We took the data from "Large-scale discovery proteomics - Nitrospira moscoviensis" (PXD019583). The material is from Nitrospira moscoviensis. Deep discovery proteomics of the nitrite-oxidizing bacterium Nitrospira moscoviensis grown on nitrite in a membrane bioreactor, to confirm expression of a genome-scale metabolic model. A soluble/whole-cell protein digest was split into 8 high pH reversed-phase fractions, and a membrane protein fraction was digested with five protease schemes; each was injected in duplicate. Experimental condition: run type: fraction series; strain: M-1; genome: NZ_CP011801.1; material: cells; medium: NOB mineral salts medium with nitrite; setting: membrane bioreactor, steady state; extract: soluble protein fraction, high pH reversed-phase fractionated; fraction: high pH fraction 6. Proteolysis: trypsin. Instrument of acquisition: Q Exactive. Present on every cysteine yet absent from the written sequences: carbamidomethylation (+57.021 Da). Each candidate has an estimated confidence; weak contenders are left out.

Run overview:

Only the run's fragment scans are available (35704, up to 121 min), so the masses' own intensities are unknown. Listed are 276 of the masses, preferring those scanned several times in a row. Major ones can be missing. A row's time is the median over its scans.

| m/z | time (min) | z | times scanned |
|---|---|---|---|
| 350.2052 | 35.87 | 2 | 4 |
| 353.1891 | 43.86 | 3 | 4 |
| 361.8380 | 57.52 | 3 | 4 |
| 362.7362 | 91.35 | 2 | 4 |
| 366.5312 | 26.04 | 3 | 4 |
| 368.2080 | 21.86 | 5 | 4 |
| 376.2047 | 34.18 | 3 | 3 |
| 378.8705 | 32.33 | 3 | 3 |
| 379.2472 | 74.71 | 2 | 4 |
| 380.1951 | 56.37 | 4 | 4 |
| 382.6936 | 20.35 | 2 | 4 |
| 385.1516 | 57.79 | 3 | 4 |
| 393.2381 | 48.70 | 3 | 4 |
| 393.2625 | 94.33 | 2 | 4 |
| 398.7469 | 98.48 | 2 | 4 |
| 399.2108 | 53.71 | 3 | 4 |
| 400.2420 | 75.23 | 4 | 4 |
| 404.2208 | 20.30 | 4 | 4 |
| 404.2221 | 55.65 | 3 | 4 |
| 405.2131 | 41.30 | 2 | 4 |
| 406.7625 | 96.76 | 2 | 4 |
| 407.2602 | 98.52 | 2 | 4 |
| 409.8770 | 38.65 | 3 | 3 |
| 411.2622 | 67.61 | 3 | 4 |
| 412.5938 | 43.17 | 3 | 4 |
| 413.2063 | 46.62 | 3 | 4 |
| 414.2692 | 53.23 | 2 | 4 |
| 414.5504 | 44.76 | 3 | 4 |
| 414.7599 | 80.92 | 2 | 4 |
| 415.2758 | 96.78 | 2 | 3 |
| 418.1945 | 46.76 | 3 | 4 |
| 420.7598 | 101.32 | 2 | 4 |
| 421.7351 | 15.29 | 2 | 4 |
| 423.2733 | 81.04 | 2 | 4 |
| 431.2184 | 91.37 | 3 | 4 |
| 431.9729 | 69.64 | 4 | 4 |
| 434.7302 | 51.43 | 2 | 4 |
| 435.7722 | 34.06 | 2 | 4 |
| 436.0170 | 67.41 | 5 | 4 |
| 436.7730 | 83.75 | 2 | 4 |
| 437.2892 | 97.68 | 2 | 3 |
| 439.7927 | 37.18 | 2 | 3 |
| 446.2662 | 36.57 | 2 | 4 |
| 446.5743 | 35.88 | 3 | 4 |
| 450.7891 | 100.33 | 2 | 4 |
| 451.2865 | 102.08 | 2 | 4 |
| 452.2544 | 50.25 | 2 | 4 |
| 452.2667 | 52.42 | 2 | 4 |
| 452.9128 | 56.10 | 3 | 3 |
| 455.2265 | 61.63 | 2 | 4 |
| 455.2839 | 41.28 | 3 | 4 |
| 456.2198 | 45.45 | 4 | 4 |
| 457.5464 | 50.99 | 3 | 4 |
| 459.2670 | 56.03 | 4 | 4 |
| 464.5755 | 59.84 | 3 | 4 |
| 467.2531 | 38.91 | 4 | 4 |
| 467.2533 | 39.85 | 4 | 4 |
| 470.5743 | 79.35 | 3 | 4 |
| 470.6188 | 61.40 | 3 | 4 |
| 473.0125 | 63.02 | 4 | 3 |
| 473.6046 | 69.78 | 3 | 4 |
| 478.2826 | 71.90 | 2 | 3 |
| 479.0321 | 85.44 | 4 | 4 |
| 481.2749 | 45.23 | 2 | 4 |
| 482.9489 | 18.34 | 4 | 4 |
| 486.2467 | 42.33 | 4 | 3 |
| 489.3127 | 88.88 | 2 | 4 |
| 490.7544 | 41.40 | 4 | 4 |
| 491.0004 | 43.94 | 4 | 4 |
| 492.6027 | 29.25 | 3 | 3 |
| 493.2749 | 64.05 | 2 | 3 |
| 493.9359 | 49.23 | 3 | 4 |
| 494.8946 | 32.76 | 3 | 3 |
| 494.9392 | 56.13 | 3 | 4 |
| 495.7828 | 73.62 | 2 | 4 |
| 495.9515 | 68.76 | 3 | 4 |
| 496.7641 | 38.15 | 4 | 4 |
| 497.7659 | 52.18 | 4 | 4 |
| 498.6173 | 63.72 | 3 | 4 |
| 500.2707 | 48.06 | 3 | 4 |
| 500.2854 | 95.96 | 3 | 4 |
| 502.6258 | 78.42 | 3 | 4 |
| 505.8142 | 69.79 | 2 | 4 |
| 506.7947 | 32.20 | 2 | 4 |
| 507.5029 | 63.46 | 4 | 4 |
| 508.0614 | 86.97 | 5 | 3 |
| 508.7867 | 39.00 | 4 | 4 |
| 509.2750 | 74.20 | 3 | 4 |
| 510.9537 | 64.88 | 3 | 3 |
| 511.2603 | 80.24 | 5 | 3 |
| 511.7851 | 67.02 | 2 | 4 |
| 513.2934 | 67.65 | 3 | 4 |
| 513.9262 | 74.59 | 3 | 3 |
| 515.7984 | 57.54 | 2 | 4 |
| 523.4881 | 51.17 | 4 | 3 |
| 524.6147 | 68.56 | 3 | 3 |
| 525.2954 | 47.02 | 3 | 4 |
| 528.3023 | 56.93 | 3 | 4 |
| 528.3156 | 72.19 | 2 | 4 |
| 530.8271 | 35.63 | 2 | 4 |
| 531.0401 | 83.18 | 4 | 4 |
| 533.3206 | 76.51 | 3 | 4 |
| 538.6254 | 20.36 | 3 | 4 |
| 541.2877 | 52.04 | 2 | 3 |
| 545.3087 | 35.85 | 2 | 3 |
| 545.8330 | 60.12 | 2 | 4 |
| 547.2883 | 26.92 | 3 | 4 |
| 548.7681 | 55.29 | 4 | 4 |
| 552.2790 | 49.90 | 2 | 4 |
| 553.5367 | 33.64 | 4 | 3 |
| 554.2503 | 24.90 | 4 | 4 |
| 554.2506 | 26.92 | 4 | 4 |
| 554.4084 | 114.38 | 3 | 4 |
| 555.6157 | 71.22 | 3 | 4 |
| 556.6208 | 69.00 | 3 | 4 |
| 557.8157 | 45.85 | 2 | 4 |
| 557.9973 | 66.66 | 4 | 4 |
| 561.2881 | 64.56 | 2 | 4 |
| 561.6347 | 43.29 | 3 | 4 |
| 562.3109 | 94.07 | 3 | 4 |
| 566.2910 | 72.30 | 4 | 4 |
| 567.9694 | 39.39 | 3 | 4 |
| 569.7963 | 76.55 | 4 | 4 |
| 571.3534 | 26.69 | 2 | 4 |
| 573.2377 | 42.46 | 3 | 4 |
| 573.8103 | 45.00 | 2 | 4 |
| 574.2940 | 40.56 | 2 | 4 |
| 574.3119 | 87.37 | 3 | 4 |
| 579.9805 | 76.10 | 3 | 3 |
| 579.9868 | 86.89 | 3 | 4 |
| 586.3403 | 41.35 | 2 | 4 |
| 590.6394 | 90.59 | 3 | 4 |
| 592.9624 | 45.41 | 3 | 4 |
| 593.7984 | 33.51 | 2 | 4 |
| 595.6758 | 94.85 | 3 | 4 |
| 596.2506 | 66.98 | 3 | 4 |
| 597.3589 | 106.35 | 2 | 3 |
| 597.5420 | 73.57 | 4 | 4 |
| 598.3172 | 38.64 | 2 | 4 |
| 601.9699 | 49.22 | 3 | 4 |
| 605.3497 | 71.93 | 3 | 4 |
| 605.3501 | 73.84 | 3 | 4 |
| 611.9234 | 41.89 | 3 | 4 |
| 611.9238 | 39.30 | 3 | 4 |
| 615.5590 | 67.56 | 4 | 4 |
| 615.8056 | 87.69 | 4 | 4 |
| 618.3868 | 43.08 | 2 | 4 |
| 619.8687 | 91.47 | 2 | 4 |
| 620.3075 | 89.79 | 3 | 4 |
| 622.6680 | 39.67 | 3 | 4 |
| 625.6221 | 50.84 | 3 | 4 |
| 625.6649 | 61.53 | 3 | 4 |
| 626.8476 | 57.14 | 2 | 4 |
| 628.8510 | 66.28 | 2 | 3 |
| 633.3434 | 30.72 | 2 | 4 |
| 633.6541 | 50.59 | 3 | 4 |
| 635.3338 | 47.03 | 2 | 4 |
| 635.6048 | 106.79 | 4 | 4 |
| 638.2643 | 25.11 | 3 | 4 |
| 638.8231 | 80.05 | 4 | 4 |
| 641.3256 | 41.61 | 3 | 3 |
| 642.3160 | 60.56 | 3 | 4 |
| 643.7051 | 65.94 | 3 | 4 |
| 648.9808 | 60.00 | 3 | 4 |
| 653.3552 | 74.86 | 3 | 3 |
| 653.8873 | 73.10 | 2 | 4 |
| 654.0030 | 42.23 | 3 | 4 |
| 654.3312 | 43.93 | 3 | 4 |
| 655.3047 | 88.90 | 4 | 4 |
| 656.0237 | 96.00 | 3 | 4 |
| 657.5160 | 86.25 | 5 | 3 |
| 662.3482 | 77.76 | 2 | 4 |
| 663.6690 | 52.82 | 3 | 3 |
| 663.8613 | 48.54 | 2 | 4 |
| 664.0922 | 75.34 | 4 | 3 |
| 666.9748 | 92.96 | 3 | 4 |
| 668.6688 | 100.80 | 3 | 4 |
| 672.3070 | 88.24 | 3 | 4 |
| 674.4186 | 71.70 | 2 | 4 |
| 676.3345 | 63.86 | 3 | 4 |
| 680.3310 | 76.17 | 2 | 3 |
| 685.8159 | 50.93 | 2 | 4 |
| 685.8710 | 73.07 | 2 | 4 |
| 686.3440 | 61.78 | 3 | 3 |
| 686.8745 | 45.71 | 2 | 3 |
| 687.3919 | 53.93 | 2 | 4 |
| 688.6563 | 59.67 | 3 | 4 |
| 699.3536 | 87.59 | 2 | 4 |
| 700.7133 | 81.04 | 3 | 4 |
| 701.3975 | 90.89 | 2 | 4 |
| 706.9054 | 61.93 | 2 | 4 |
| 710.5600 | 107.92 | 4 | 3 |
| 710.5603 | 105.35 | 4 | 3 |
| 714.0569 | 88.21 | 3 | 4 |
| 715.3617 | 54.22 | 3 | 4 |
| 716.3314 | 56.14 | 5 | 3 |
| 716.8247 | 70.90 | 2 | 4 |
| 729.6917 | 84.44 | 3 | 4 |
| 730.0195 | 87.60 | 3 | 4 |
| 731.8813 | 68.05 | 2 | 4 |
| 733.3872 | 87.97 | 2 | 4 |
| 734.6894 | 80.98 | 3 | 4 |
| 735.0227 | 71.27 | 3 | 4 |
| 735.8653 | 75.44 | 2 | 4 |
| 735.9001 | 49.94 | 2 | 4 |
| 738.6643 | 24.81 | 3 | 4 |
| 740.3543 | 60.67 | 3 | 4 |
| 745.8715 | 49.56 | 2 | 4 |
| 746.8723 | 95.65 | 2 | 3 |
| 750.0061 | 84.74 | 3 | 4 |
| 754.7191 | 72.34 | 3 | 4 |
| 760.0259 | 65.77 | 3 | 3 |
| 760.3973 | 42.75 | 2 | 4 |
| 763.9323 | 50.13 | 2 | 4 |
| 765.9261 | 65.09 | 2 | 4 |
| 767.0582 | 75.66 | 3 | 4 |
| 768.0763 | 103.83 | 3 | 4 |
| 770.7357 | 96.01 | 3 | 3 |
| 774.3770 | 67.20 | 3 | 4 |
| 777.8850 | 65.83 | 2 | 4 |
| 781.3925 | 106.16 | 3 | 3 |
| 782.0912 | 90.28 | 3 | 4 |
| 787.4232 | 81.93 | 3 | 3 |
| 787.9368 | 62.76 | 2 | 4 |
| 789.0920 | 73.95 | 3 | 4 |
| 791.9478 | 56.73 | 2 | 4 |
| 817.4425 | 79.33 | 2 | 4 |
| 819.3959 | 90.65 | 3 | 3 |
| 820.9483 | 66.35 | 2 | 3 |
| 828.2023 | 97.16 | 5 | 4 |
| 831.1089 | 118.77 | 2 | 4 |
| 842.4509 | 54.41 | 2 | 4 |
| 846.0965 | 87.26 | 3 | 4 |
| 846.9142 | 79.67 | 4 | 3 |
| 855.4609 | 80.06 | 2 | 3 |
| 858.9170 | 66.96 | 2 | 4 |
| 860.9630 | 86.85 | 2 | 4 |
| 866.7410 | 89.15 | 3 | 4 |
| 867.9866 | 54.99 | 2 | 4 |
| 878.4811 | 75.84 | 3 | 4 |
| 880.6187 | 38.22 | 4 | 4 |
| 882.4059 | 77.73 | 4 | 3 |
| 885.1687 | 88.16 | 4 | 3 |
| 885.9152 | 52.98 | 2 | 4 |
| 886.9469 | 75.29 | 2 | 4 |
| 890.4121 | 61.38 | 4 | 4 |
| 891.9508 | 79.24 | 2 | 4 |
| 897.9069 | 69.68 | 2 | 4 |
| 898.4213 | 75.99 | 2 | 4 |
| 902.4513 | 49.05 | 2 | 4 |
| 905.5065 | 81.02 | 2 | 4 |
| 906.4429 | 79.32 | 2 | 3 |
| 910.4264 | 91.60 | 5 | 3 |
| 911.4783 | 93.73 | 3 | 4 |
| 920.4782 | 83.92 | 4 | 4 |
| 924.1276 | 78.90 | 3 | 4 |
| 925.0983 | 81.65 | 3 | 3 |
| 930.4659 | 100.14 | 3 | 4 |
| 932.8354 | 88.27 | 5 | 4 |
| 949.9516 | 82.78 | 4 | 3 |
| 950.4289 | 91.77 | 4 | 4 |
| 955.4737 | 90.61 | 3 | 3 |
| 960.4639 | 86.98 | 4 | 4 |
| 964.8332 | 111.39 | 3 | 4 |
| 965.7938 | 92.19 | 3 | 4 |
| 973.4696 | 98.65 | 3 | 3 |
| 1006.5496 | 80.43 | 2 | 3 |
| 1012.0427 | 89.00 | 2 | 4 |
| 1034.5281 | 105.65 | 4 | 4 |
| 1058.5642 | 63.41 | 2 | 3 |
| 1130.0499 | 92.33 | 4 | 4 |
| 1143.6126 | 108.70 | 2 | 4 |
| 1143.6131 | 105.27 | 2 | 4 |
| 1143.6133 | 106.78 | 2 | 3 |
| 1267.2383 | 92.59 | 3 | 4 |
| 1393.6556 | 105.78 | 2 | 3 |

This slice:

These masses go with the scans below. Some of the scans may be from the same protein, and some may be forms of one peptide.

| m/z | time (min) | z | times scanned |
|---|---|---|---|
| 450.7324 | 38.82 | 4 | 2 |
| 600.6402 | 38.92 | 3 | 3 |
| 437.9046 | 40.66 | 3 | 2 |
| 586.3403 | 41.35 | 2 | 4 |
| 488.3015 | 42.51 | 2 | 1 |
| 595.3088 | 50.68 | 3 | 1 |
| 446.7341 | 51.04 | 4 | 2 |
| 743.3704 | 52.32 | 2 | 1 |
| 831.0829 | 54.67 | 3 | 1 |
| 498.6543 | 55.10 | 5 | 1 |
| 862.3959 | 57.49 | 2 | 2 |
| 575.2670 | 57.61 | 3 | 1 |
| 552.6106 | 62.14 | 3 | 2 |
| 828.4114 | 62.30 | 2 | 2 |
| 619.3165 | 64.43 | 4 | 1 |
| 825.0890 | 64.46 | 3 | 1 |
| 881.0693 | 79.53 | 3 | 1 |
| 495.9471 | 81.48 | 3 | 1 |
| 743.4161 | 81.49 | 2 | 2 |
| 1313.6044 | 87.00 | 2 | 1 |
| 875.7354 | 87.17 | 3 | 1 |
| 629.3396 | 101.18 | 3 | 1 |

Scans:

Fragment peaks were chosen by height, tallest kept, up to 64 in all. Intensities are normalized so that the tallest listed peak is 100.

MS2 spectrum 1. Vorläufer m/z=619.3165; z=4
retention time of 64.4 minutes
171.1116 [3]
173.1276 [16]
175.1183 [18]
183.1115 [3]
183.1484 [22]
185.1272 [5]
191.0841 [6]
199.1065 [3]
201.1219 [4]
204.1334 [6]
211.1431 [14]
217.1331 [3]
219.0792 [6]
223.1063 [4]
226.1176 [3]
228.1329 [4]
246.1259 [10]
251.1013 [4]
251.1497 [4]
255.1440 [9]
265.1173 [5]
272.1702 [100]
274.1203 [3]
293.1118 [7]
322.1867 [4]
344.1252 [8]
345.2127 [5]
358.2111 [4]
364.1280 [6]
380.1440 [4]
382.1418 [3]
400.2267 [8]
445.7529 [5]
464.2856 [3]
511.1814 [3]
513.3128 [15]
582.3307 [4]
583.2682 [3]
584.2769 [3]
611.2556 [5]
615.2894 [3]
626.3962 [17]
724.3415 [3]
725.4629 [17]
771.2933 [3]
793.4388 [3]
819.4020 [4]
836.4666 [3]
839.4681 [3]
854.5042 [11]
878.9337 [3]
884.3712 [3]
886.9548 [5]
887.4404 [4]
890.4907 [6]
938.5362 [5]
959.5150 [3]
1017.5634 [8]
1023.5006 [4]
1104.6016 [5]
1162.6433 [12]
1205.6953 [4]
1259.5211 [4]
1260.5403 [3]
What each peak is:
1162.64 y10+
204.13 y2+
886.95 y15++
819.40 b15++
322.19 y8+++
228.13 b3+
1023.50 y17++
836.47 y7+
464.29 y4+
Call: AGVSICIDNMHIPTKKEDFIGK at M+1
Match probability: 0.70
Also possible: none close
From: DNA-directed RNA polymerase subunit beta' (rpoC, A0A0K2G9J9), if the peptide is right

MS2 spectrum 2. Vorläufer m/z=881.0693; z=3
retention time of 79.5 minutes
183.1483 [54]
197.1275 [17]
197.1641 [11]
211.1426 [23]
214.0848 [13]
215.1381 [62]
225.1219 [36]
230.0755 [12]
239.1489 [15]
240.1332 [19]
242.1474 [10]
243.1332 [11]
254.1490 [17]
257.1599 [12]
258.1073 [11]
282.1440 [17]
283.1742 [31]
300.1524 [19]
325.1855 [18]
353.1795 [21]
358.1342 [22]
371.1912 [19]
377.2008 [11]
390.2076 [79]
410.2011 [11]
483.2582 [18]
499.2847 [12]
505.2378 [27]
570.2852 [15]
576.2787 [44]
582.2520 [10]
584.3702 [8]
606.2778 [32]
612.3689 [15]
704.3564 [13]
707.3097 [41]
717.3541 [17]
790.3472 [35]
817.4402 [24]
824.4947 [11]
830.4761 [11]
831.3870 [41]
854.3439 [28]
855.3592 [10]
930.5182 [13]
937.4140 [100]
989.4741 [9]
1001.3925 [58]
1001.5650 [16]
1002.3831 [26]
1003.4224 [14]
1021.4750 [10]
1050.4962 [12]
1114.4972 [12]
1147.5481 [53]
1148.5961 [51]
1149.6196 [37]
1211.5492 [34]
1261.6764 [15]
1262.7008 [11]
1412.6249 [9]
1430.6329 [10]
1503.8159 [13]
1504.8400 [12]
What each peak is:
937.41 y9-CH4SO+
390.21 y4+
215.14 a2+
1147.55 y11-CH4SO+
707.31 y7+
225.12 b2-H2O+
790.35 y8-CH4SO+
1211.55 y11+
606.28 y11++
283.17 int PGK
854.34 y8+
505.24 y5+
353.18 b4-H2O+
371.19 b4+
300.15 b3+
325.19 int NPI
282.14 b3-H2O+
570.29 int PGKAES
230.08 int GGD
1114.50 y10+
1050.50 y10-CH4SO+
243.13 b2+
410.20 b5-H2O+
1021.48 y19++
582.25 b7-H2O+
1430.63 b15+
242.15 int LGA
989.47 y19-CH4SO++
1412.62 b15-H2O+
Call: ELGAGGDPGKAESFNPIFM[Oxidation]MADSGAR
Match probability: 0.90
Also possible: none close
From: DNA-directed RNA polymerase subunit beta' (rpoC, A0A0K2G9J9)
Likely interfering peptide: KQELIFAILQAQTEK/2 at m/z 880.50, with b2+ 257.16, y3+ 377.20, b4+ 499.28, b5+ 612.37, y6+ 704.36, y7+ 817.44, b7+ 830.48, y8+ 930.52, y9+ 1001.57

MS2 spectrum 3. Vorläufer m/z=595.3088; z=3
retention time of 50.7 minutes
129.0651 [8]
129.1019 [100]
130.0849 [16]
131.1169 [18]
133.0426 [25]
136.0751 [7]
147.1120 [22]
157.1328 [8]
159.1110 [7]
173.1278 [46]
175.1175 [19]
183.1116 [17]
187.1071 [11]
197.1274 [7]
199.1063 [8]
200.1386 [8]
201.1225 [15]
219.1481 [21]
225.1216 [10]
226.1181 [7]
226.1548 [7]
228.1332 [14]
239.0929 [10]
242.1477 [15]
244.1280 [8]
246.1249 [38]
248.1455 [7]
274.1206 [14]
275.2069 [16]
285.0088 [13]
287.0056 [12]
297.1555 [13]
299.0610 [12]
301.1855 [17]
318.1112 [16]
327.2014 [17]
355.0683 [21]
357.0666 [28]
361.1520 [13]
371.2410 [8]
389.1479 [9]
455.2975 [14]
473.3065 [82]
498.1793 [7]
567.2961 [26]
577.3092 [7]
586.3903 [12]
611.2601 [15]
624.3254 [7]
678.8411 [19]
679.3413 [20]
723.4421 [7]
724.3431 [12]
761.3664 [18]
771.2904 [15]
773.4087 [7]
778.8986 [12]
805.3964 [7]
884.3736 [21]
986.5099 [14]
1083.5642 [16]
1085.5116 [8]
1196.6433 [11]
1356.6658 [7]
What each peak is:
129.10 y1-H2O+
473.31 y4+
133.04 immonium C(cam)
147.11 y1+
679.34 y11++ 13C
678.84 y11++
327.20 int PTK
1083.56 y9+
130.08 y1-NH3+
275.21 y2+
228.13 b3+
455.30 y4-H2O+
297.16 b4-H2O+
361.15 int SIC
778.90 y13++
586.39 y5+
1196.64 y10+
389.15 int CID
200.14 a3+
129.07 b2+
244.13 int GVS
226.12 int GVS-H2O
1356.67 y11+
723.44 y6+
Call: AGVSICIDNMHIPTKK
Match probability: 0.99
Also possible: none close
From: DNA-directed RNA polymerase subunit beta' (rpoC, A0A0K2G9J9)

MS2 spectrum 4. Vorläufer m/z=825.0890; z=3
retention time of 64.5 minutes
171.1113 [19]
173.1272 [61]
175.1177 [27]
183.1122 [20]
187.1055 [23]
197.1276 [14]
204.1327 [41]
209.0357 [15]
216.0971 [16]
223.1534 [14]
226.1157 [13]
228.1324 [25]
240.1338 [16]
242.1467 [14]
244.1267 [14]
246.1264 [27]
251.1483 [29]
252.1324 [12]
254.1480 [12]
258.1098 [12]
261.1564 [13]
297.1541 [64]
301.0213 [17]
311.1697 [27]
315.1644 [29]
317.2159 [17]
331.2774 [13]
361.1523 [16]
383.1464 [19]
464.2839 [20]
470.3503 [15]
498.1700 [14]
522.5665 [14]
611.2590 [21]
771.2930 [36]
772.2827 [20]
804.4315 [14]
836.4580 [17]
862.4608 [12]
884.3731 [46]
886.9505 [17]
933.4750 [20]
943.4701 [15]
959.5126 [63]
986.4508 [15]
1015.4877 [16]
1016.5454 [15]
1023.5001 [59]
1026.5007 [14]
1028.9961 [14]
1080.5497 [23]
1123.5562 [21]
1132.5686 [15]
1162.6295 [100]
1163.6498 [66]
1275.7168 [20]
Compared with scan 3, the neutral mass is about 689.34 Da heavier. The peaks in common include scan 3's b3+. Moved by the same mass, divided by the ion's charge: that scan's y1+ to 836.46 (y7+ here), y4+ to 1162.63 (y10+ here), y5+ to 1275.72 (y11+ here), y11++ to 1023.50 (y17++ here), y13++ to 1123.56 (y19++ here).
What each peak is:
1162.63 y10+
297.15 b4-H2O+
1023.50 y17++
204.13 y2+
315.16 b4+
228.13 b3+
187.11 y2-NH3+
1123.56 y19++
1275.72 y11+
464.28 y4+
383.15 int NMH
886.95 y15++
317.22 y3+
836.46 y7+
361.15 int SIC
244.13 int GVS
498.17 int DNMH
226.12 int GVS-H2O
Call: AGVSICIDNMHIPTKKEDFIGK
Match probability: 0.90
Also possible: none close
From: DNA-directed RNA polymerase subunit beta' (rpoC, A0A0K2G9J9)

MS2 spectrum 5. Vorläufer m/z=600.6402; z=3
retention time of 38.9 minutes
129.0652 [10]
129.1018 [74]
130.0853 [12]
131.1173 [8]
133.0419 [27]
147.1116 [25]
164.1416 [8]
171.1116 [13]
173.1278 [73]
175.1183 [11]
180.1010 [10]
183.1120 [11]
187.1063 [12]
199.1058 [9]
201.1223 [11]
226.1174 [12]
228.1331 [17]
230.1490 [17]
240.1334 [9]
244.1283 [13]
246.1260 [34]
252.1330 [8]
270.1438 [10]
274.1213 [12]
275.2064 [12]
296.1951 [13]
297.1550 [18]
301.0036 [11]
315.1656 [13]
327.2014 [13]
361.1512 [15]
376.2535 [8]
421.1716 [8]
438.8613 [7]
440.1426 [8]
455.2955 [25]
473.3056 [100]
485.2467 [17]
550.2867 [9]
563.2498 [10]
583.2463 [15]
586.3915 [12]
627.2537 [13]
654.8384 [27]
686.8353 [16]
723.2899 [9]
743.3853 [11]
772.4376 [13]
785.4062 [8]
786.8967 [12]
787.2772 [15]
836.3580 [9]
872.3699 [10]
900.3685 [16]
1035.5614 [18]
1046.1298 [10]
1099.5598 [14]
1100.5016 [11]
Against scan 3, the neutral mass is about 15.99 Da heavier. Recurring here: scan 3's b2+, b3+, y1+, y2+, y4+ and y5+. Shifted by that mass, divided by the ion's charge: scan 3's y9+ to 1099.56, y11++ to 686.84, y13++ to 786.90.
What each peak is:
473.31 y4+
129.10 y1-H2O+
654.84 y11-CH4SO++
133.04 immonium C(cam)
455.30 y4-H2O+
147.11 y1+
297.16 b4-H2O+
228.13 b3+
686.84 y11++
361.15 int SIC
1099.56 y9+
327.20 int PTK
244.13 int GVS
315.17 b4+
275.21 y2+
226.12 int GVS-H2O
786.90 y13++
586.39 y5+
130.09 y1-NH3+
743.39 y12++
129.07 b2+
550.29 y9++
376.25 y3+
Call: AGVSICIDNM[Oxidation]HIPTKK
Match probability: 0.99
Also possible: none close
From: DNA-directed RNA polymerase subunit beta' (rpoC, A0A0K2G9J9)

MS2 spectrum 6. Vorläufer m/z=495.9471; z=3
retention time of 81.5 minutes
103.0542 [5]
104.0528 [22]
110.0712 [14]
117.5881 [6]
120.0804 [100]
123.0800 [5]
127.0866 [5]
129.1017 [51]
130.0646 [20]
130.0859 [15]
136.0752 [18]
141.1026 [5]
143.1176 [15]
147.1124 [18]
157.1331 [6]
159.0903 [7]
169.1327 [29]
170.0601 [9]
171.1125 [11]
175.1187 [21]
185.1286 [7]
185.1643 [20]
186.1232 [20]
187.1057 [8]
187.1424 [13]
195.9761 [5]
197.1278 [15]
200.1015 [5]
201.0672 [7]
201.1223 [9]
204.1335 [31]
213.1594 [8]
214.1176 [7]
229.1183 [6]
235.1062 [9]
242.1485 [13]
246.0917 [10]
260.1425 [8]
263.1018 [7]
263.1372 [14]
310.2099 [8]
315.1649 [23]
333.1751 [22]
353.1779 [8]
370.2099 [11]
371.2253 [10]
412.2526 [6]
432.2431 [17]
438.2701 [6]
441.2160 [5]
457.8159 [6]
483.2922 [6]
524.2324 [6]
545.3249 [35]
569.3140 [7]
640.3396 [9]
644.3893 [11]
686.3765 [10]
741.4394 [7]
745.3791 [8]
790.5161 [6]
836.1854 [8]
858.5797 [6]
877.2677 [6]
What each peak is:
120.08 immonium F
129.10 y1-H2O+
545.32 y5+
204.13 y2+
169.13 int PV-CO
315.16 y3-H2O+
333.18 y3+
186.12 y2-H2O+
185.16 int VL-CO
147.11 y1+
432.24 y4+
143.12 a2+
130.09 y1-NH3+
197.13 int PV
242.15 int IQ
644.39 y6+
171.11 b2+
371.23 y7++
235.11 int FD-CO
201.12 int VE-CO
310.21 int PVL
187.11 y2-NH3+
213.16 int VL
745.38 b7+
263.10 int FD
741.44 y7+
229.12 int VE
412.25 b4+
483.29 b5+
200.10 int QA
Call: LGIQAFDPVLVEGK
Match probability: 0.99
Also possible: none close
From: DNA-directed RNA polymerase subunit beta' (rpoC, A0A0K2G9J9)

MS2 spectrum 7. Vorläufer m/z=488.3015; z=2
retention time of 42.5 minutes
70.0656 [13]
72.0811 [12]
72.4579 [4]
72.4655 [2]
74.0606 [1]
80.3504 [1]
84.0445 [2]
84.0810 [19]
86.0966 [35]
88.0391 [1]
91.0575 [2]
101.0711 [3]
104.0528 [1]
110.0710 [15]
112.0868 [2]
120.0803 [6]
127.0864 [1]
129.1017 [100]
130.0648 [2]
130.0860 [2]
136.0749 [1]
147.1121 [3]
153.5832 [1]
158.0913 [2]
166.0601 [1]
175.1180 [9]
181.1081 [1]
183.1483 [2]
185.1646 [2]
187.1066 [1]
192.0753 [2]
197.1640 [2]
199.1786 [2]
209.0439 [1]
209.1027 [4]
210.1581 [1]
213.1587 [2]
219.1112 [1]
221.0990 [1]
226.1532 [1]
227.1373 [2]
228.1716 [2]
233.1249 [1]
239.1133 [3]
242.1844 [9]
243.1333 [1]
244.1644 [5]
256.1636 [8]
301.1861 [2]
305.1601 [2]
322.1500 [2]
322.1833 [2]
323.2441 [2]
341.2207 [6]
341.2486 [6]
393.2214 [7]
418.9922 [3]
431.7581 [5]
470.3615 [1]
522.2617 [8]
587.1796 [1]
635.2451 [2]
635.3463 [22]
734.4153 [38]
What each peak is:
734.42 y6+
86.10 immonium L/I
635.35 y5+
84.08 immonium K-NH3
72.08 immonium V
242.18 b2+
175.12 y1+
522.26 y4+
393.22 y3+
341.25 b3+
120.08 immonium F
431.76 y7++
323.24 b3-H2O+
84.04 immonium E-H2O
322.18 y2+
305.16 y2-NH3+
112.09 immonium R-NH3
213.16 int VL
158.09 y1-NH3+
185.16 int VL-CO
243.13 int LE
219.11 int AF
Call: LKVLEAFR
Match probability: 0.99
Also possible: none close
From: DNA-directed RNA polymerase subunit beta' (rpoC, A0A0K2G9J9)

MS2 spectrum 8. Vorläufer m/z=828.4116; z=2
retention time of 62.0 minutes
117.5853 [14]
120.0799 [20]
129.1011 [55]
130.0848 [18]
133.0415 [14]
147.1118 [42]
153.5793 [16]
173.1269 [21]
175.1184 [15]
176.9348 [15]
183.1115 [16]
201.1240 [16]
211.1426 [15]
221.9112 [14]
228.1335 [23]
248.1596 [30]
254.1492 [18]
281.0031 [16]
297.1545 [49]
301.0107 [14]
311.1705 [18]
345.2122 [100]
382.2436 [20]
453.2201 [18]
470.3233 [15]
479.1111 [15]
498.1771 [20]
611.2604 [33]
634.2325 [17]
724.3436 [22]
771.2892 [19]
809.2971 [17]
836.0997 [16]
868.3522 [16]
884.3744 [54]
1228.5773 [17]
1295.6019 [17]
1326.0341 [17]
Compared with scan 3, this peptide measures about 128.10 Da lighter. Recurring here: scan 3's b3+ and y1+. Shifted by that mass: that scan's y4+ to 345.21 (y3+ here), y11+ to 1228.58 (y10+ here).
What each peak is:
345.21 y3+
129.10 y1-H2O+
297.15 b4-H2O+
147.11 y1+
248.16 y2+
228.13 b3+
498.18 int DNMH
130.08 y1-NH3+
1228.58 y10+
133.04 immonium C(cam)
Call: AGVSICIDNMHIPTK
Match probability: 0.90
Also possible: none close
From: DNA-directed RNA polymerase subunit beta' (rpoC, A0A0K2G9J9)

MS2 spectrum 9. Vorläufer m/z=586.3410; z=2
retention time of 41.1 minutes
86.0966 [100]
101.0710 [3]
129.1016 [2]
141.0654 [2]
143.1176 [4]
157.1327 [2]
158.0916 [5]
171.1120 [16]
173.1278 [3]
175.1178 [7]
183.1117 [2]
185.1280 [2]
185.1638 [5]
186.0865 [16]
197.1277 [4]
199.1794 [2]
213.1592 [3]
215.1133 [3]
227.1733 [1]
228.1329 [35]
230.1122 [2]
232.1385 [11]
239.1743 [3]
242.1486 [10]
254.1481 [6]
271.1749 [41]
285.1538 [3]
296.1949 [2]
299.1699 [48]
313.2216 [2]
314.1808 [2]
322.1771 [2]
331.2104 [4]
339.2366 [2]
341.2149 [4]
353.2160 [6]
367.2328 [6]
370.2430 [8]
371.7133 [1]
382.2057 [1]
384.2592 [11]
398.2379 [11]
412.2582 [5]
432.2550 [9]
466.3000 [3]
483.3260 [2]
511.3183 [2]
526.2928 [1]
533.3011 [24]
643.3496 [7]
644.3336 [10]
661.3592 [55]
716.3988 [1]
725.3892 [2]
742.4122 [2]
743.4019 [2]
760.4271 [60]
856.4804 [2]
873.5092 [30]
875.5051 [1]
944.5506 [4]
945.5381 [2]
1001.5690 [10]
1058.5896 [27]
What each peak is:
86.10 immonium L/I
760.43 y7+
661.36 y6+
299.17 b4+
271.17 a4+
228.13 b3+
873.51 y8+
1058.59 y11+
533.30 y5+
186.09 int GGA
171.11 b2+
232.14 y2+
1001.57 y10+
644.33 y6-NH3+
242.15 int GAL
432.26 y4+
175.12 y1+
643.35 y6-H2O+
185.16 int LV-CO
158.09 y1-NH3+
341.21 int LVQ
331.21 y3+
944.55 y9+
143.12 a2+
215.11 y2-NH3+
213.16 int LV
101.07 immonium Q
322.18 y6-H2O++
314.18 y3-NH3+
742.41 y7-H2O+
185.13 int AL
230.11 int QT
743.40 y7-NH3+
157.13 int AL-CO
483.33 a6+
856.48 y8-NH3+
511.32 b6+
371.71 y7-H2O++
Call: IGGALVQTTVGR
Match probability: 0.99
Also possible: none close
From: DNA-directed RNA polymerase subunit beta' (rpoC, A0A0K2G9J9)

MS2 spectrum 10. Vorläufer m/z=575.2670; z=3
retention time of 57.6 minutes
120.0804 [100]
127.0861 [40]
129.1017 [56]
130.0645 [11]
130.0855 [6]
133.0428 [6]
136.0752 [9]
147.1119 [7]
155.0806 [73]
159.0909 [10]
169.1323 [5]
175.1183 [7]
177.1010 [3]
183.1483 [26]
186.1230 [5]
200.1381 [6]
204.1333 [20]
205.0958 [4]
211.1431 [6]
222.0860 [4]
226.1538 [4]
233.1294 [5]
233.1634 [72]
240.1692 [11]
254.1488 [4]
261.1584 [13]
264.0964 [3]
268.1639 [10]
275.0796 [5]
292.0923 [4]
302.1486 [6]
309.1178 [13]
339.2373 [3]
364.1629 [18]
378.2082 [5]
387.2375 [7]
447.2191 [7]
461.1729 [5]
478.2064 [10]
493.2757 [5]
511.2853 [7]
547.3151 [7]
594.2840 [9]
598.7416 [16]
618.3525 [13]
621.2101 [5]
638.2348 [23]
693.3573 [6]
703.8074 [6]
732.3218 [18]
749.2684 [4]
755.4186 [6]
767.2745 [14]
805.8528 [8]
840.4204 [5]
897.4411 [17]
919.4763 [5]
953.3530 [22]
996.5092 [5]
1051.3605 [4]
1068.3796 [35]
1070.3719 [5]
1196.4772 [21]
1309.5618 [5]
What each peak is:
120.08 immonium F
155.08 int GP
233.16 a2+
129.10 y1-H2O+
127.09 int GP-CO
1068.38 y8+
183.15 int PI-CO
638.23 y5+
953.35 y7+
1196.48 y9+
204.13 y2+
732.32 y12++
364.16 y3+
598.74 y9++
767.27 y6+
261.16 b2+
268.16 int GPI
478.21 y4+
159.09 immonium W
805.85 y13++
147.11 y1+
703.81 y11++
302.15 int FGP
133.04 immonium C(cam)
211.14 int PI
130.09 y1-NH3+
275.08 int CN
1309.56 y10+
621.21 y5-NH3+
186.12 y2-H2O+
205.10 int FG
1051.36 y8-NH3+
749.27 y6-H2O+
177.10 int FG-CO
339.24 int PIK
Call: IFGPIKDWECNCGK
Match probability: 0.99
Also possible: none close
From: DNA-directed RNA polymerase subunit beta' (rpoC, A0A0K2G9J9)

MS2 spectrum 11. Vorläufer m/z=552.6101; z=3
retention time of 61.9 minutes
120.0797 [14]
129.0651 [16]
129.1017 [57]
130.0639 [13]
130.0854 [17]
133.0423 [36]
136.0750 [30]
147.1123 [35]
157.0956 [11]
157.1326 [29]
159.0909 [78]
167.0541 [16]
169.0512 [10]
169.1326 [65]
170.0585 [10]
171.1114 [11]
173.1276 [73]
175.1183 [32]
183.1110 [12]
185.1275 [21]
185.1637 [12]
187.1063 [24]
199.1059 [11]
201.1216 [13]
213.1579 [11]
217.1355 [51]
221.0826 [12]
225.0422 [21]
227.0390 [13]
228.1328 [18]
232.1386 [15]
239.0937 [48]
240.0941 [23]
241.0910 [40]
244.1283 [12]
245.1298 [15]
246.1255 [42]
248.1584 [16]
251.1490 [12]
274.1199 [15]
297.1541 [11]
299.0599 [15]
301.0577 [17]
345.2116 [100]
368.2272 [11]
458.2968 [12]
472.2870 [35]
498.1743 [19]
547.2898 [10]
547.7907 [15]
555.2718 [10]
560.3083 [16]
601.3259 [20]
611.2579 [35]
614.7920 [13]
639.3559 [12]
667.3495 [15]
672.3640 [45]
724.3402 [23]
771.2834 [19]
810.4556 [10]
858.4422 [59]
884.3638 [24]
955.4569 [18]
Same neutral mass as scan 8, at another charge and at about the same time. Recurring here: scan 8's b3+, y1+, y2+ and y3+.
What each peak is:
345.21 y3+
129.10 y1-H2O+
133.04 immonium C(cam)
147.11 y1+
955.46 y8+
228.13 b3+
130.09 y1-NH3+
129.07 b2+
248.16 y2+
614.79 y10++
458.30 y4+
297.15 b4-H2O+
Call: AGVSICIDNMHIPTK
Match probability: 0.99
Also possible: none close
From: DNA-directed RNA polymerase subunit beta' (rpoC, A0A0K2G9J9)

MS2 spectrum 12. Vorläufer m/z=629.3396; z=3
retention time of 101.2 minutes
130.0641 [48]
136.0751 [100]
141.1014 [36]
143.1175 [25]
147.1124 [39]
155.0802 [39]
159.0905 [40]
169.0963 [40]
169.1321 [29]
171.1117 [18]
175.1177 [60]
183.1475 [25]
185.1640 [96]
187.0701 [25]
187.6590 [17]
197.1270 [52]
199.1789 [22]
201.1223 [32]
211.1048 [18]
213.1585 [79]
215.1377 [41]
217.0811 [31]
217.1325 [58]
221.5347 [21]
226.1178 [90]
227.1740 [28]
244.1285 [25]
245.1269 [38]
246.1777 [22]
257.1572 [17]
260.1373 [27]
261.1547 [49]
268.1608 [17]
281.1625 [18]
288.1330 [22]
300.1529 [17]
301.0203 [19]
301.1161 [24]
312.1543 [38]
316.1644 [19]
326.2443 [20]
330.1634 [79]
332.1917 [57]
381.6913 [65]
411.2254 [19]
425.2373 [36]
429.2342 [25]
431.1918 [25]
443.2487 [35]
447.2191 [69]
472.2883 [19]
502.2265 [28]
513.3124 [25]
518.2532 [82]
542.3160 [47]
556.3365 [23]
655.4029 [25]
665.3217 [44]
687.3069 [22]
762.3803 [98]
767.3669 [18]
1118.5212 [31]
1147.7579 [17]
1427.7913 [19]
What each peak is:
762.38 y7+
185.16 a2+
226.12 int PAG
518.25 y5+
330.16 int LSE
213.16 b2+
447.22 y4+
381.69 y7++
332.19 y3+
261.15 y2+
542.32 b5+
665.32 y6+
147.11 y1+
312.15 int LSE-H2O
443.25 int LLSE
1118.52 y11+
502.23 int PFAN[Deamidated]A
431.19 int PFAN[Deamidated]
655.40 b6+
244.13 y2-NH3+
326.24 b3+
316.16 int PFA
Call: VLLSEILPAGMPFAN[Deamidated]ANK
Match probability: 0.98
Also possible: none close
From: DNA-directed RNA polymerase subunit beta' (rpoC, A0A0K2G9J9)

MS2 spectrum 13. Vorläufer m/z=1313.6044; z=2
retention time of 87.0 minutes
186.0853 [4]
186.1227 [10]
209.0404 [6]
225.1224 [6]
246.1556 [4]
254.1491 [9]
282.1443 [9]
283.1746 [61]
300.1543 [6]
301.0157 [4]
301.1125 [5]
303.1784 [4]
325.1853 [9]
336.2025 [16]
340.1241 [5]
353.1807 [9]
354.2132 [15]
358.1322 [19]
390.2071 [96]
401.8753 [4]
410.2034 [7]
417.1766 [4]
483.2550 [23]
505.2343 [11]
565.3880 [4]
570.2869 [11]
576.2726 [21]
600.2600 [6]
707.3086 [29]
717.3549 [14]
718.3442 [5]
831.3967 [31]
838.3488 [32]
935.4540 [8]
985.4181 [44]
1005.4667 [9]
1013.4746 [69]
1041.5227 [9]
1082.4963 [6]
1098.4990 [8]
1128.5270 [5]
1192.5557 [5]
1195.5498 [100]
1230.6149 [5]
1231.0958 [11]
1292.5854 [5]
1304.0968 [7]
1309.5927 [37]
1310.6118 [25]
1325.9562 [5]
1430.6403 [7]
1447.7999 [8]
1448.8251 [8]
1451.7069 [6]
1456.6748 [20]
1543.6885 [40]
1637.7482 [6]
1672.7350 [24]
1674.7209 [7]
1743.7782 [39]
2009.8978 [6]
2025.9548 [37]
What each peak is:
1195.55 y11+
390.21 y4+
1013.47 y19++
283.17 int PGK
985.42 y9+
1543.69 y14+
1743.78 y16+
1309.59 y12+
2025.95 y19+
838.35 y8+
707.31 y7+
1672.74 y15+
483.26 int PGKAE
576.27 y6+
1456.67 y13+
354.21 int PGKA
505.23 y5+
570.29 int PGKAES
186.12 int GK
282.14 b3-H2O+
325.19 int NPI
353.18 b4-H2O+
1098.50 y10+
935.45 b11-H2O+
410.20 b5-H2O+
1304.10 precursor-H2O++
1430.64 b15+
600.26 b7+
225.12 b2-H2O+
1082.50 b12+
300.15 b3+
1292.59 y12-NH3+
301.11 int AGGD
303.18 y3+
246.16 y2+
186.09 int GAG
Call: ELGAGGDPGKAESFNPIFMMADSGAR at M+1
Match probability: 0.99
Also possible: none close
From: DNA-directed RNA polymerase subunit beta' (rpoC, A0A0K2G9J9)

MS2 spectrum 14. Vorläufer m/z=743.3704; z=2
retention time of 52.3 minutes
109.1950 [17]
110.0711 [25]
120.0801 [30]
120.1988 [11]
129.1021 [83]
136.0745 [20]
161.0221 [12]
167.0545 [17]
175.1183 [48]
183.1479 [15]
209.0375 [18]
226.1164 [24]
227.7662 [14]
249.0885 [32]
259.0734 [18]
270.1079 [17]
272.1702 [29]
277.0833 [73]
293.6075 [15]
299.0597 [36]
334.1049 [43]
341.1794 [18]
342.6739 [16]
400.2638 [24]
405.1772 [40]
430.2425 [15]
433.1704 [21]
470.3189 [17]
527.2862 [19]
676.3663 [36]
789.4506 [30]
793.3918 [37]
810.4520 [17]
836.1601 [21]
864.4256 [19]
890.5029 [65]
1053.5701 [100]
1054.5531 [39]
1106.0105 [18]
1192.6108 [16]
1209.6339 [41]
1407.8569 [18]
What each peak is:
1053.57 y8+
277.08 b2+
890.50 y7+
175.12 y1+
334.10 b3+
405.18 a4+
676.37 y5+
249.09 a2+
120.08 immonium F
789.45 y6+
272.17 y2+
400.26 y3+
433.17 b4+
136.07 immonium Y
527.29 y8++
259.07 b2-H2O+
270.11 b3-CH4SO+
Call: M[Oxidation]EGVYTLFEKPR
Match probability: 0.99
Also possible: none close
From: DNA-directed RNA polymerase subunit beta' (rpoC, A0A0K2G9J9)

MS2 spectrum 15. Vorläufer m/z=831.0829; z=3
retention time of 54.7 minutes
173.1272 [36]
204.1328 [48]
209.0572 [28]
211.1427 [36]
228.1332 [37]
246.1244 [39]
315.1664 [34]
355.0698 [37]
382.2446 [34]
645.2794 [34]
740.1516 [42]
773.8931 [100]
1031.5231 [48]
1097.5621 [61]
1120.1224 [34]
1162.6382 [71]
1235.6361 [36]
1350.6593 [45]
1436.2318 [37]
What each peak is:
1162.64 y10+
204.13 y2+
228.13 b3+
315.17 b4+
Call: AGVSICIDN[Deamidated]M[Oxidation]HIPTKKEDFIGK at M+1
Match probability: 0.40
Also possible: AGVSICIDNM[Oxidation]HIPTKKEDFIGK at M+2 [0.20]
The 1 Da shift has two readings: isotope or deamidation.
From: DNA-directed RNA polymerase subunit beta' (rpoC, A0A0K2G9J9), if the peptide is right

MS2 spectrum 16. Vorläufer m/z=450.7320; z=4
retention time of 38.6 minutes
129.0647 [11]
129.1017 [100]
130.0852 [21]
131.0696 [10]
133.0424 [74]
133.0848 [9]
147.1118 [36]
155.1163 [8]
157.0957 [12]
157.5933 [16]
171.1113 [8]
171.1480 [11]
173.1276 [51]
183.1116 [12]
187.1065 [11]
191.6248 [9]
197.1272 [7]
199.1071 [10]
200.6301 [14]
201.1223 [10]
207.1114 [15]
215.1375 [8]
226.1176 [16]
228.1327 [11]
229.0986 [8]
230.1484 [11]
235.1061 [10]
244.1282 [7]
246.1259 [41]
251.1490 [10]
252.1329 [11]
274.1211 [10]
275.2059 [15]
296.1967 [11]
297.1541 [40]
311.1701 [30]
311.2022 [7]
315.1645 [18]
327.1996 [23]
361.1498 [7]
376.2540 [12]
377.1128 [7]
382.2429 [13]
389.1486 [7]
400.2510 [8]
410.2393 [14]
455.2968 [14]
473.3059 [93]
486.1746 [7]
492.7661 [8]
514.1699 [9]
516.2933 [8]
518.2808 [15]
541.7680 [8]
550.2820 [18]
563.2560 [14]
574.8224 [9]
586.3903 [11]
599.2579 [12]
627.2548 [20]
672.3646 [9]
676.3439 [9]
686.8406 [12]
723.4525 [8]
The same neutral mass as scan 5, at another charge and at about the same time. Shared peaks include that scan's b4+, y1+, y2+, y3+, y4+, y5+, y9++ and y11++.
What each peak is:
129.10 y1-H2O+
473.31 y4+
133.04 immonium C(cam)
297.15 b4-H2O+
147.11 y1+
327.20 int PTK
130.09 y1-NH3+
550.28 y9++
315.16 b4+
226.12 int GVS-H2O
518.28 y9-CH4SO++
275.21 y2+
455.30 y4-H2O+
410.24 b5-H2O+
599.26 b11-NH3++
376.25 y3+
686.84 y11++
586.39 y5+
228.13 b3+
129.06 b2+
514.17 int DNM[Oxidation]H
723.45 y6+
541.77 y9-NH3++
492.77 y8++
389.15 int CID
244.13 int GVS
361.15 int SIC
377.11 int DNM[Oxidation]
Call: AGVSICIDNM[Oxidation]HIPTKK
Match probability: 0.99
Also possible: none close
From: DNA-directed RNA polymerase subunit beta' (rpoC, A0A0K2G9J9)

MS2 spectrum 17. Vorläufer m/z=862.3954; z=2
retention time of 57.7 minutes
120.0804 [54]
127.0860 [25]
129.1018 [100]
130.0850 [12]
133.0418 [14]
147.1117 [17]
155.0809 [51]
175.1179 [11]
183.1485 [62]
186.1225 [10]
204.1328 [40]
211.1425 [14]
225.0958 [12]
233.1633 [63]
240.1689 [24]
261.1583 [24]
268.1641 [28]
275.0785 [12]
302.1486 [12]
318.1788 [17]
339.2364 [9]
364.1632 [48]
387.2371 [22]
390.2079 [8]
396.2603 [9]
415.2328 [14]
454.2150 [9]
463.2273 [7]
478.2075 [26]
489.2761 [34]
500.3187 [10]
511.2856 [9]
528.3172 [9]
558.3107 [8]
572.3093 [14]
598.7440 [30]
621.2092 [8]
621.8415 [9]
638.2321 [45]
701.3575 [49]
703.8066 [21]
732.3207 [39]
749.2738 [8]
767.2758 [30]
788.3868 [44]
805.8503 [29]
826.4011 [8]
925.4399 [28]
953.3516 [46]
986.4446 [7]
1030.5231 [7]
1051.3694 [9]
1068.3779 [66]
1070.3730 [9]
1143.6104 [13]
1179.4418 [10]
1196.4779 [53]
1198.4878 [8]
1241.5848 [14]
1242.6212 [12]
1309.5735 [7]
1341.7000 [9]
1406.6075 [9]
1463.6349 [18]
Same neutral mass as scan 10, at another charge and at about the same time. Recurring here: that scan's y7+, y8+, y9+, y9++, y10+, y11++, y12++ and y13++.
What each peak is:
129.10 y1-H2O+
1068.38 y8+
233.16 a2+
183.15 int PI-CO
120.08 immonium F
1196.48 y9+
155.08 int GP
364.16 y3+
953.35 y7+
638.23 y5+
204.13 y2+
732.32 y12++
767.28 y6+
598.74 y9++
805.85 y13++
268.16 int GPI
478.21 y4+
127.09 int GP-CO
261.16 b2+
387.24 a4+
703.81 y11++
1463.63 y12+
147.11 y1+
318.18 b3+
415.23 b4+
133.04 immonium C(cam)
211.14 int PI
130.09 y1-NH3+
302.15 int FGP
275.08 int CN
186.12 y2-H2O+
1179.44 y9-NH3+
500.32 a5+
339.24 int PIK
1051.37 y8-NH3+
1406.61 y11+
528.32 b5+
396.26 int GPIK
621.21 y5-NH3+
749.27 y6-H2O+
1309.57 y10+
Call: IFGPIKDWECNCGK
Match probability: 0.99
Also possible: none close
From: DNA-directed RNA polymerase subunit beta' (rpoC, A0A0K2G9J9)

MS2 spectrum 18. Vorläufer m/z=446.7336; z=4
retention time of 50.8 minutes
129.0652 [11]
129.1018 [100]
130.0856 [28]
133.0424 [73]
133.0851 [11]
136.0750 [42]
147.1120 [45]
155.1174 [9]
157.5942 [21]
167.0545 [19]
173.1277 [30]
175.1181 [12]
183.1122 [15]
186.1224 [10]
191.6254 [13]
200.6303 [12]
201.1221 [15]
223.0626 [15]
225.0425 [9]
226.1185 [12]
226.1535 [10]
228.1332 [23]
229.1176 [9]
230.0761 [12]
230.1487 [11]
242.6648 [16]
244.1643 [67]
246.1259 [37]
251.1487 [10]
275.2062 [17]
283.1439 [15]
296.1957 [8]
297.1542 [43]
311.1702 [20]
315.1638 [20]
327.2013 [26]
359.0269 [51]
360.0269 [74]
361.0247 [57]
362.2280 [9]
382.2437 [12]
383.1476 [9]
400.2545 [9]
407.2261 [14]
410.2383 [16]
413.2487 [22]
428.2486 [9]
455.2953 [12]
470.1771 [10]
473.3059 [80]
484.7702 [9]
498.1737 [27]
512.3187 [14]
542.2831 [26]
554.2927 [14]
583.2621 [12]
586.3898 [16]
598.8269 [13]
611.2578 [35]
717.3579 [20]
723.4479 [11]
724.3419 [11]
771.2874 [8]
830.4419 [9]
The same neutral mass as scan 3, at another charge and at about the same time. Shared peaks include that scan's b2+, b3+, y1+, y2+, y4+, y5+ and y6+.
What each peak is:
129.10 y1-H2O+
473.31 y4+
133.04 immonium C(cam)
147.11 y1+
297.15 b4-H2O+
130.09 y1-NH3+
498.17 int DNMH
327.20 int PTK
542.28 y9++
228.13 b3+
315.16 b4+
275.21 y2+
586.39 y5+
410.24 b5-H2O+
598.83 y10++
455.30 y4-H2O+
723.45 y6+
129.07 b2+
428.25 b5+
383.15 int NMH
484.77 y8++
400.25 a5+
362.23 y6++
Call: AGVSICIDNMHIPTKK
Match probability: 0.99
Also possible: none close
From: DNA-directed RNA polymerase subunit beta' (rpoC, A0A0K2G9J9)

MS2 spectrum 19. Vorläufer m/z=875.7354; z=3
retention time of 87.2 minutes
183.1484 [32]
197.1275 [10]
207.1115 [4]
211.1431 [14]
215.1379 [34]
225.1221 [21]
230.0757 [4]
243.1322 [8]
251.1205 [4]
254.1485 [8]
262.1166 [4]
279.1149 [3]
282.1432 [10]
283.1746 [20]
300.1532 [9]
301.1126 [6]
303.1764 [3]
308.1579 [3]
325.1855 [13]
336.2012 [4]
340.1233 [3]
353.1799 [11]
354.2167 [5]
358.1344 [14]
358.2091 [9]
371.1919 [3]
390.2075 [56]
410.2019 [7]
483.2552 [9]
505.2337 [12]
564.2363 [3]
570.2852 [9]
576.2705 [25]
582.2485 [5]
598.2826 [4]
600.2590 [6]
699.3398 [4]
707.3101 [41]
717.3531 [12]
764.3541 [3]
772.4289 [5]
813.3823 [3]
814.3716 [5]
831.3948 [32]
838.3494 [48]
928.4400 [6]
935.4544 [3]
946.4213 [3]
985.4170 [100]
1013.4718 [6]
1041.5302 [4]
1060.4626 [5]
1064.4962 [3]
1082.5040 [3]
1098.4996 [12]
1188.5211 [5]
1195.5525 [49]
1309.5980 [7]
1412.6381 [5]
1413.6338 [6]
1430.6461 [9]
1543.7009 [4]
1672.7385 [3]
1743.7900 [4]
Relative to scan 2, the neutral mass is about 16.00 Da lighter. The peaks in common include that scan's b2+, b3+, b4+, b15+, y4+, y5+ and y7+. Shifted by that mass, divided by the ion's charge: that scan's y8+ to 838.35, y10+ to 1098.50, y11+ to 1195.55, y11++ to 598.28, y19++ to 1013.47.
What each peak is:
985.42 y9+
390.21 y4+
1195.55 y11+
838.35 y8+
707.31 y7+
215.14 a2+
183.15 int PI-CO
576.27 y6+
225.12 b2-H2O+
283.17 int PGK
211.14 int PI
325.19 int NPI
505.23 y5+
1098.50 y10+
353.18 b4-H2O+
282.14 b3-H2O+
483.26 int PGKAE
300.15 b3+
358.21 int PIF
570.29 int PGKAES
1430.65 b15+
243.13 b2+
1309.60 y12+
410.20 b5-H2O+
1013.47 y19++
1413.63 b15-H2O+ 13C
600.26 b7+
301.11 int AGGD
582.25 b7-H2O+
1412.64 b15-H2O+
1543.70 y14+
598.28 y11++
230.08 int GGD
251.12 int FM-CO
262.12 int FN
303.18 y3+
1064.50 b12-H2O+
371.19 b4+
279.11 int FM
1082.50 b12+
1672.74 y15+
764.35 b16++
935.45 b11-H2O+
Call: ELGAGGDPGKAESFNPIFMMADSGAR
Match probability: 0.99
Also possible: none close
From: DNA-directed RNA polymerase subunit beta' (rpoC, A0A0K2G9J9)

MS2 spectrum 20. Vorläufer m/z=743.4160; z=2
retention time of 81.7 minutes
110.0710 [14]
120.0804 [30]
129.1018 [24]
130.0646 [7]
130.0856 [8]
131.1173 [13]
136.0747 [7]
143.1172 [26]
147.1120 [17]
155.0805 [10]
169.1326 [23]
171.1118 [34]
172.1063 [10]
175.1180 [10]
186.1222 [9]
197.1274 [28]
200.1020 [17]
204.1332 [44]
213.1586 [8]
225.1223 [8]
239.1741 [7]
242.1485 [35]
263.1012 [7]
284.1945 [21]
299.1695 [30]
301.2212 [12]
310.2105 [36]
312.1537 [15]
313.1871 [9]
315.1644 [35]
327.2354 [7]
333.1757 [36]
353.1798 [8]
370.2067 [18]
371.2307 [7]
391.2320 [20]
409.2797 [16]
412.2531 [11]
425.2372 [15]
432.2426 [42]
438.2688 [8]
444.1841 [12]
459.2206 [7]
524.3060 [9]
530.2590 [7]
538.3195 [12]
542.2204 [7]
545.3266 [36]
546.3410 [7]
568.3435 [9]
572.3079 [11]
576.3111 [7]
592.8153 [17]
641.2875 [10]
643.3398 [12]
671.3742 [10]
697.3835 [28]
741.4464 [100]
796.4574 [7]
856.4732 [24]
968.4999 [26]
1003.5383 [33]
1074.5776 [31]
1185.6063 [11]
The same neutral mass as scan 6, at another charge and at about the same time. Shared peaks include scan 6's b4+, y1+, y2+, y3+, y4+, y5+, y7+ and y7++.
What each peak is:
741.45 y7+
204.13 y2+
432.24 y4+
333.18 y3+
310.21 int PVL
545.33 y5+
315.16 y3-H2O+
242.15 int IQ
171.11 b2+
1003.54 y9+
1074.58 y10+
120.08 immonium F
299.17 int GIQ
197.13 int PV
143.12 a2+
129.10 y1-H2O+
856.47 y8+
169.13 int PV-CO
284.19 b3+
370.21 int GIQA
147.11 y1+
592.82 y11-H2O++
200.10 int QA
409.28 int PVLV
425.24 int DPVL
312.15 int DPV
538.32 int PVLVE
1185.61 y11-NH3+
412.25 b4+
172.11 int QA-CO
313.19 int IQA
186.12 y2-H2O+
130.09 y1-NH3+
213.16 int VL
263.10 int FD
459.22 int FDPV
371.23 y7++
Call: LGIQAFDPVLVEGK
Match probability: 0.99
Also possible: none close
From: DNA-directed RNA polymerase subunit beta' (rpoC, A0A0K2G9J9)

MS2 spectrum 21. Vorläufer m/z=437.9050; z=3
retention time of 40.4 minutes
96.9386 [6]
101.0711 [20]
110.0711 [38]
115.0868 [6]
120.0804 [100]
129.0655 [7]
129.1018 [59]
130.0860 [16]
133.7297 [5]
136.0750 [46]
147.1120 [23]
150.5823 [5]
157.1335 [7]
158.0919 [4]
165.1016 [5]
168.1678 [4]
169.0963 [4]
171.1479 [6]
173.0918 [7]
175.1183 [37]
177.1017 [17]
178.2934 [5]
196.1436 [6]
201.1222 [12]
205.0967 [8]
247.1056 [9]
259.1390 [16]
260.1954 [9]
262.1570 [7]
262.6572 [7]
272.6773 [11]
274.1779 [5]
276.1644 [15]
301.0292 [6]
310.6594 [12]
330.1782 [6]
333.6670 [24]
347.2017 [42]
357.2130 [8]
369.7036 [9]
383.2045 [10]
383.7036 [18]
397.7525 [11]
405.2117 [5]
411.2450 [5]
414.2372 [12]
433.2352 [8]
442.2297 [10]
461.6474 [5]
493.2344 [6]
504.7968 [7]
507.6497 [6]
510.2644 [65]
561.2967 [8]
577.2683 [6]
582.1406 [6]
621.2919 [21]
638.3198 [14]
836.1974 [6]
What each peak is:
120.08 immonium F
510.26 y4+
136.08 immonium Y
347.20 y3+
175.12 y1+
621.29 y5-NH3+
101.07 immonium Q
177.10 int GF-CO
259.14 y2-NH3+
276.16 y2+
638.32 y5+
310.66 y5-H2O++
357.21 b3+
205.10 int GF
173.09 int AT
493.23 y4-NH3+
330.18 y3-NH3+
165.10 y3-H2O++
158.09 y1-NH3+
Call: IKDIGFQYATR
Match probability: 0.98
Also possible: none close
From: DNA-directed RNA polymerase subunit beta' (rpoC, A0A0K2G9J9)

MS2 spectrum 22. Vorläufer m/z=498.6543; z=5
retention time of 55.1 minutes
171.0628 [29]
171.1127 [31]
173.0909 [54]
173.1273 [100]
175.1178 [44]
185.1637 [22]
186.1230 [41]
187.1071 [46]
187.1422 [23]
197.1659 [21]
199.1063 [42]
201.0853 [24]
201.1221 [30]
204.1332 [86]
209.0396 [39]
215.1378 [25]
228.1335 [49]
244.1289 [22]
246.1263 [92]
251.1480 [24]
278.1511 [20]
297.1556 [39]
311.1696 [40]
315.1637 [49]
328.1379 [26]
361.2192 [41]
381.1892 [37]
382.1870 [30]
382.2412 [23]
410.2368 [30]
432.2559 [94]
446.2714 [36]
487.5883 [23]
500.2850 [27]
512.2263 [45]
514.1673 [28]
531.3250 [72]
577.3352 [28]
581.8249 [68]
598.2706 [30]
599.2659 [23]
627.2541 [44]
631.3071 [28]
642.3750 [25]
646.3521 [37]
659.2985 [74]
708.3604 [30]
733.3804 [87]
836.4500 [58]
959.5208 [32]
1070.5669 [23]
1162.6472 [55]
Compared with scan 4, this peptide measures about 15.99 Da heavier. Shared peaks include that scan's b3+, b4+, y2+, y7+ and y10+.
What each peak is:
204.13 y2+
581.82 y10++
836.45 y7+
1162.65 y10+
228.13 b3+
315.16 b4+
187.11 y2-NH3+
512.23 int NM[Oxidation]HI
186.12 y2-H2O+
297.16 b4-H2O+
446.27 y4-H2O+
410.24 b5-H2O+
708.36 y6+
514.17 int DNM[Oxidation]H
244.13 int GVS
Call: AGVSICIDNM[Oxidation]HIPTKKEDFIGK
Match probability: 0.90
Also possible: none close
From: DNA-directed RNA polymerase subunit beta' (rpoC, A0A0K2G9J9)

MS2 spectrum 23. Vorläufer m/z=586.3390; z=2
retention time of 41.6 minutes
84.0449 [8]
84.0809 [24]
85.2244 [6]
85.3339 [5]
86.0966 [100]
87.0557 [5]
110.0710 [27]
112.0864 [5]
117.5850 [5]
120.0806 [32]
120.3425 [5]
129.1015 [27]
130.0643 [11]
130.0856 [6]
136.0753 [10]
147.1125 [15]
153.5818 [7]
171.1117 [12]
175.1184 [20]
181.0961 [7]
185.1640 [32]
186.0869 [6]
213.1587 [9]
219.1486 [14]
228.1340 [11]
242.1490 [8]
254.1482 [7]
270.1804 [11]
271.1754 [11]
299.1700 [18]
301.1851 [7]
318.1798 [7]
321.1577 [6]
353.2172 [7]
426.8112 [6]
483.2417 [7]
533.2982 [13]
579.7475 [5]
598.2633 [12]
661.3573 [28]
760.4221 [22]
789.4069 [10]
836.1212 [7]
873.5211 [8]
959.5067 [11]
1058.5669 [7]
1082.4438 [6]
Same precursor as scan 9. Shared peaks include scan 9's b2+, b3+, b4+, y1+, y5+, y6+, y7+ and y8+.
What each peak is:
86.10 immonium L/I
661.36 y6+
760.42 y7+
175.12 y1+
299.17 b4+
533.30 y5+
171.11 b2+
228.13 b3+
271.18 a4+
873.52 y8+
242.15 int GAL
84.04 immonium Q-NH3
186.09 int GGA
112.09 immonium R-NH3
Call: IGGALVQTTVGR
Match probability: 0.99
Also possible: none close
From: DNA-directed RNA polymerase subunit beta' (rpoC, A0A0K2G9J9)

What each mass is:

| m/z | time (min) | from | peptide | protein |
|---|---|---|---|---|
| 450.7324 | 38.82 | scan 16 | AGVSICIDNM[Oxidation]HIPTKK | rpoC |
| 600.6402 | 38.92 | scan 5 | AGVSICIDNM[Oxidation]HIPTKK | rpoC |
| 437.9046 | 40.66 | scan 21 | IKDIGFQYATR | rpoC |
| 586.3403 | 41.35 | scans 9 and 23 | IGGALVQTTVGR | rpoC |
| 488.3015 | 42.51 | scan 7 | LKVLEAFR | rpoC |
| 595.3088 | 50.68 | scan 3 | AGVSICIDNMHIPTKK | rpoC |
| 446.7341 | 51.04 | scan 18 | AGVSICIDNMHIPTKK | rpoC |
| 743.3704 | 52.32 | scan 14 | M[Oxidation]EGVYTLFEKPR | rpoC |
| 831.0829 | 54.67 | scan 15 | AGVSICIDN[Deamidated]M[Oxidation]HIPTKKEDFIGK at M+1 (only a guess) | rpoC, if the peptide is right |
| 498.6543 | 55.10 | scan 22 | AGVSICIDNM[Oxidation]HIPTKKEDFIGK | rpoC |
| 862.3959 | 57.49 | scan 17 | IFGPIKDWECNCGK | rpoC |
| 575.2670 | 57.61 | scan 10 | IFGPIKDWECNCGK | rpoC |
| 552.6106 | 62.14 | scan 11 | AGVSICIDNMHIPTK | rpoC |
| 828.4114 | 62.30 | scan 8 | AGVSICIDNMHIPTK | rpoC |
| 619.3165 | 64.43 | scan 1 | AGVSICIDNMHIPTKKEDFIGK at M+1 (uncertain) | rpoC, if the peptide is right |
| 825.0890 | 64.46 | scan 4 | AGVSICIDNMHIPTKKEDFIGK | rpoC |
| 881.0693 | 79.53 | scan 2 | ELGAGGDPGKAESFNPIFM[Oxidation]MADSGAR | rpoC |
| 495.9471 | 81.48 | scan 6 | LGIQAFDPVLVEGK | rpoC |
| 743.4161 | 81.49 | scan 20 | LGIQAFDPVLVEGK | rpoC |
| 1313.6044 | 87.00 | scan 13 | ELGAGGDPGKAESFNPIFMMADSGAR at M+1 | rpoC |
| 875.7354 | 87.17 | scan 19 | ELGAGGDPGKAESFNPIFMMADSGAR | rpoC |
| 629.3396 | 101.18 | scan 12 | VLLSEILPAGMPFAN[Deamidated]ANK | rpoC |

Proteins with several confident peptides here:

- Scans 2, 3, 4, 5, 6, 7, 8, 9, 10, 11, 12, 13, 14, 16, 17, 18, 19, 20, 21, 22 and 23: 11 peptides of DNA-directed RNA polymerase subunit beta' (rpoC, A0A0K2G9J9). These scans cover residues 1-12, 61-74, 222-229, 433-446, 553-582, 612-644 and 688-713 of its 1395 residues. Scans 1 and 15 may belong here too.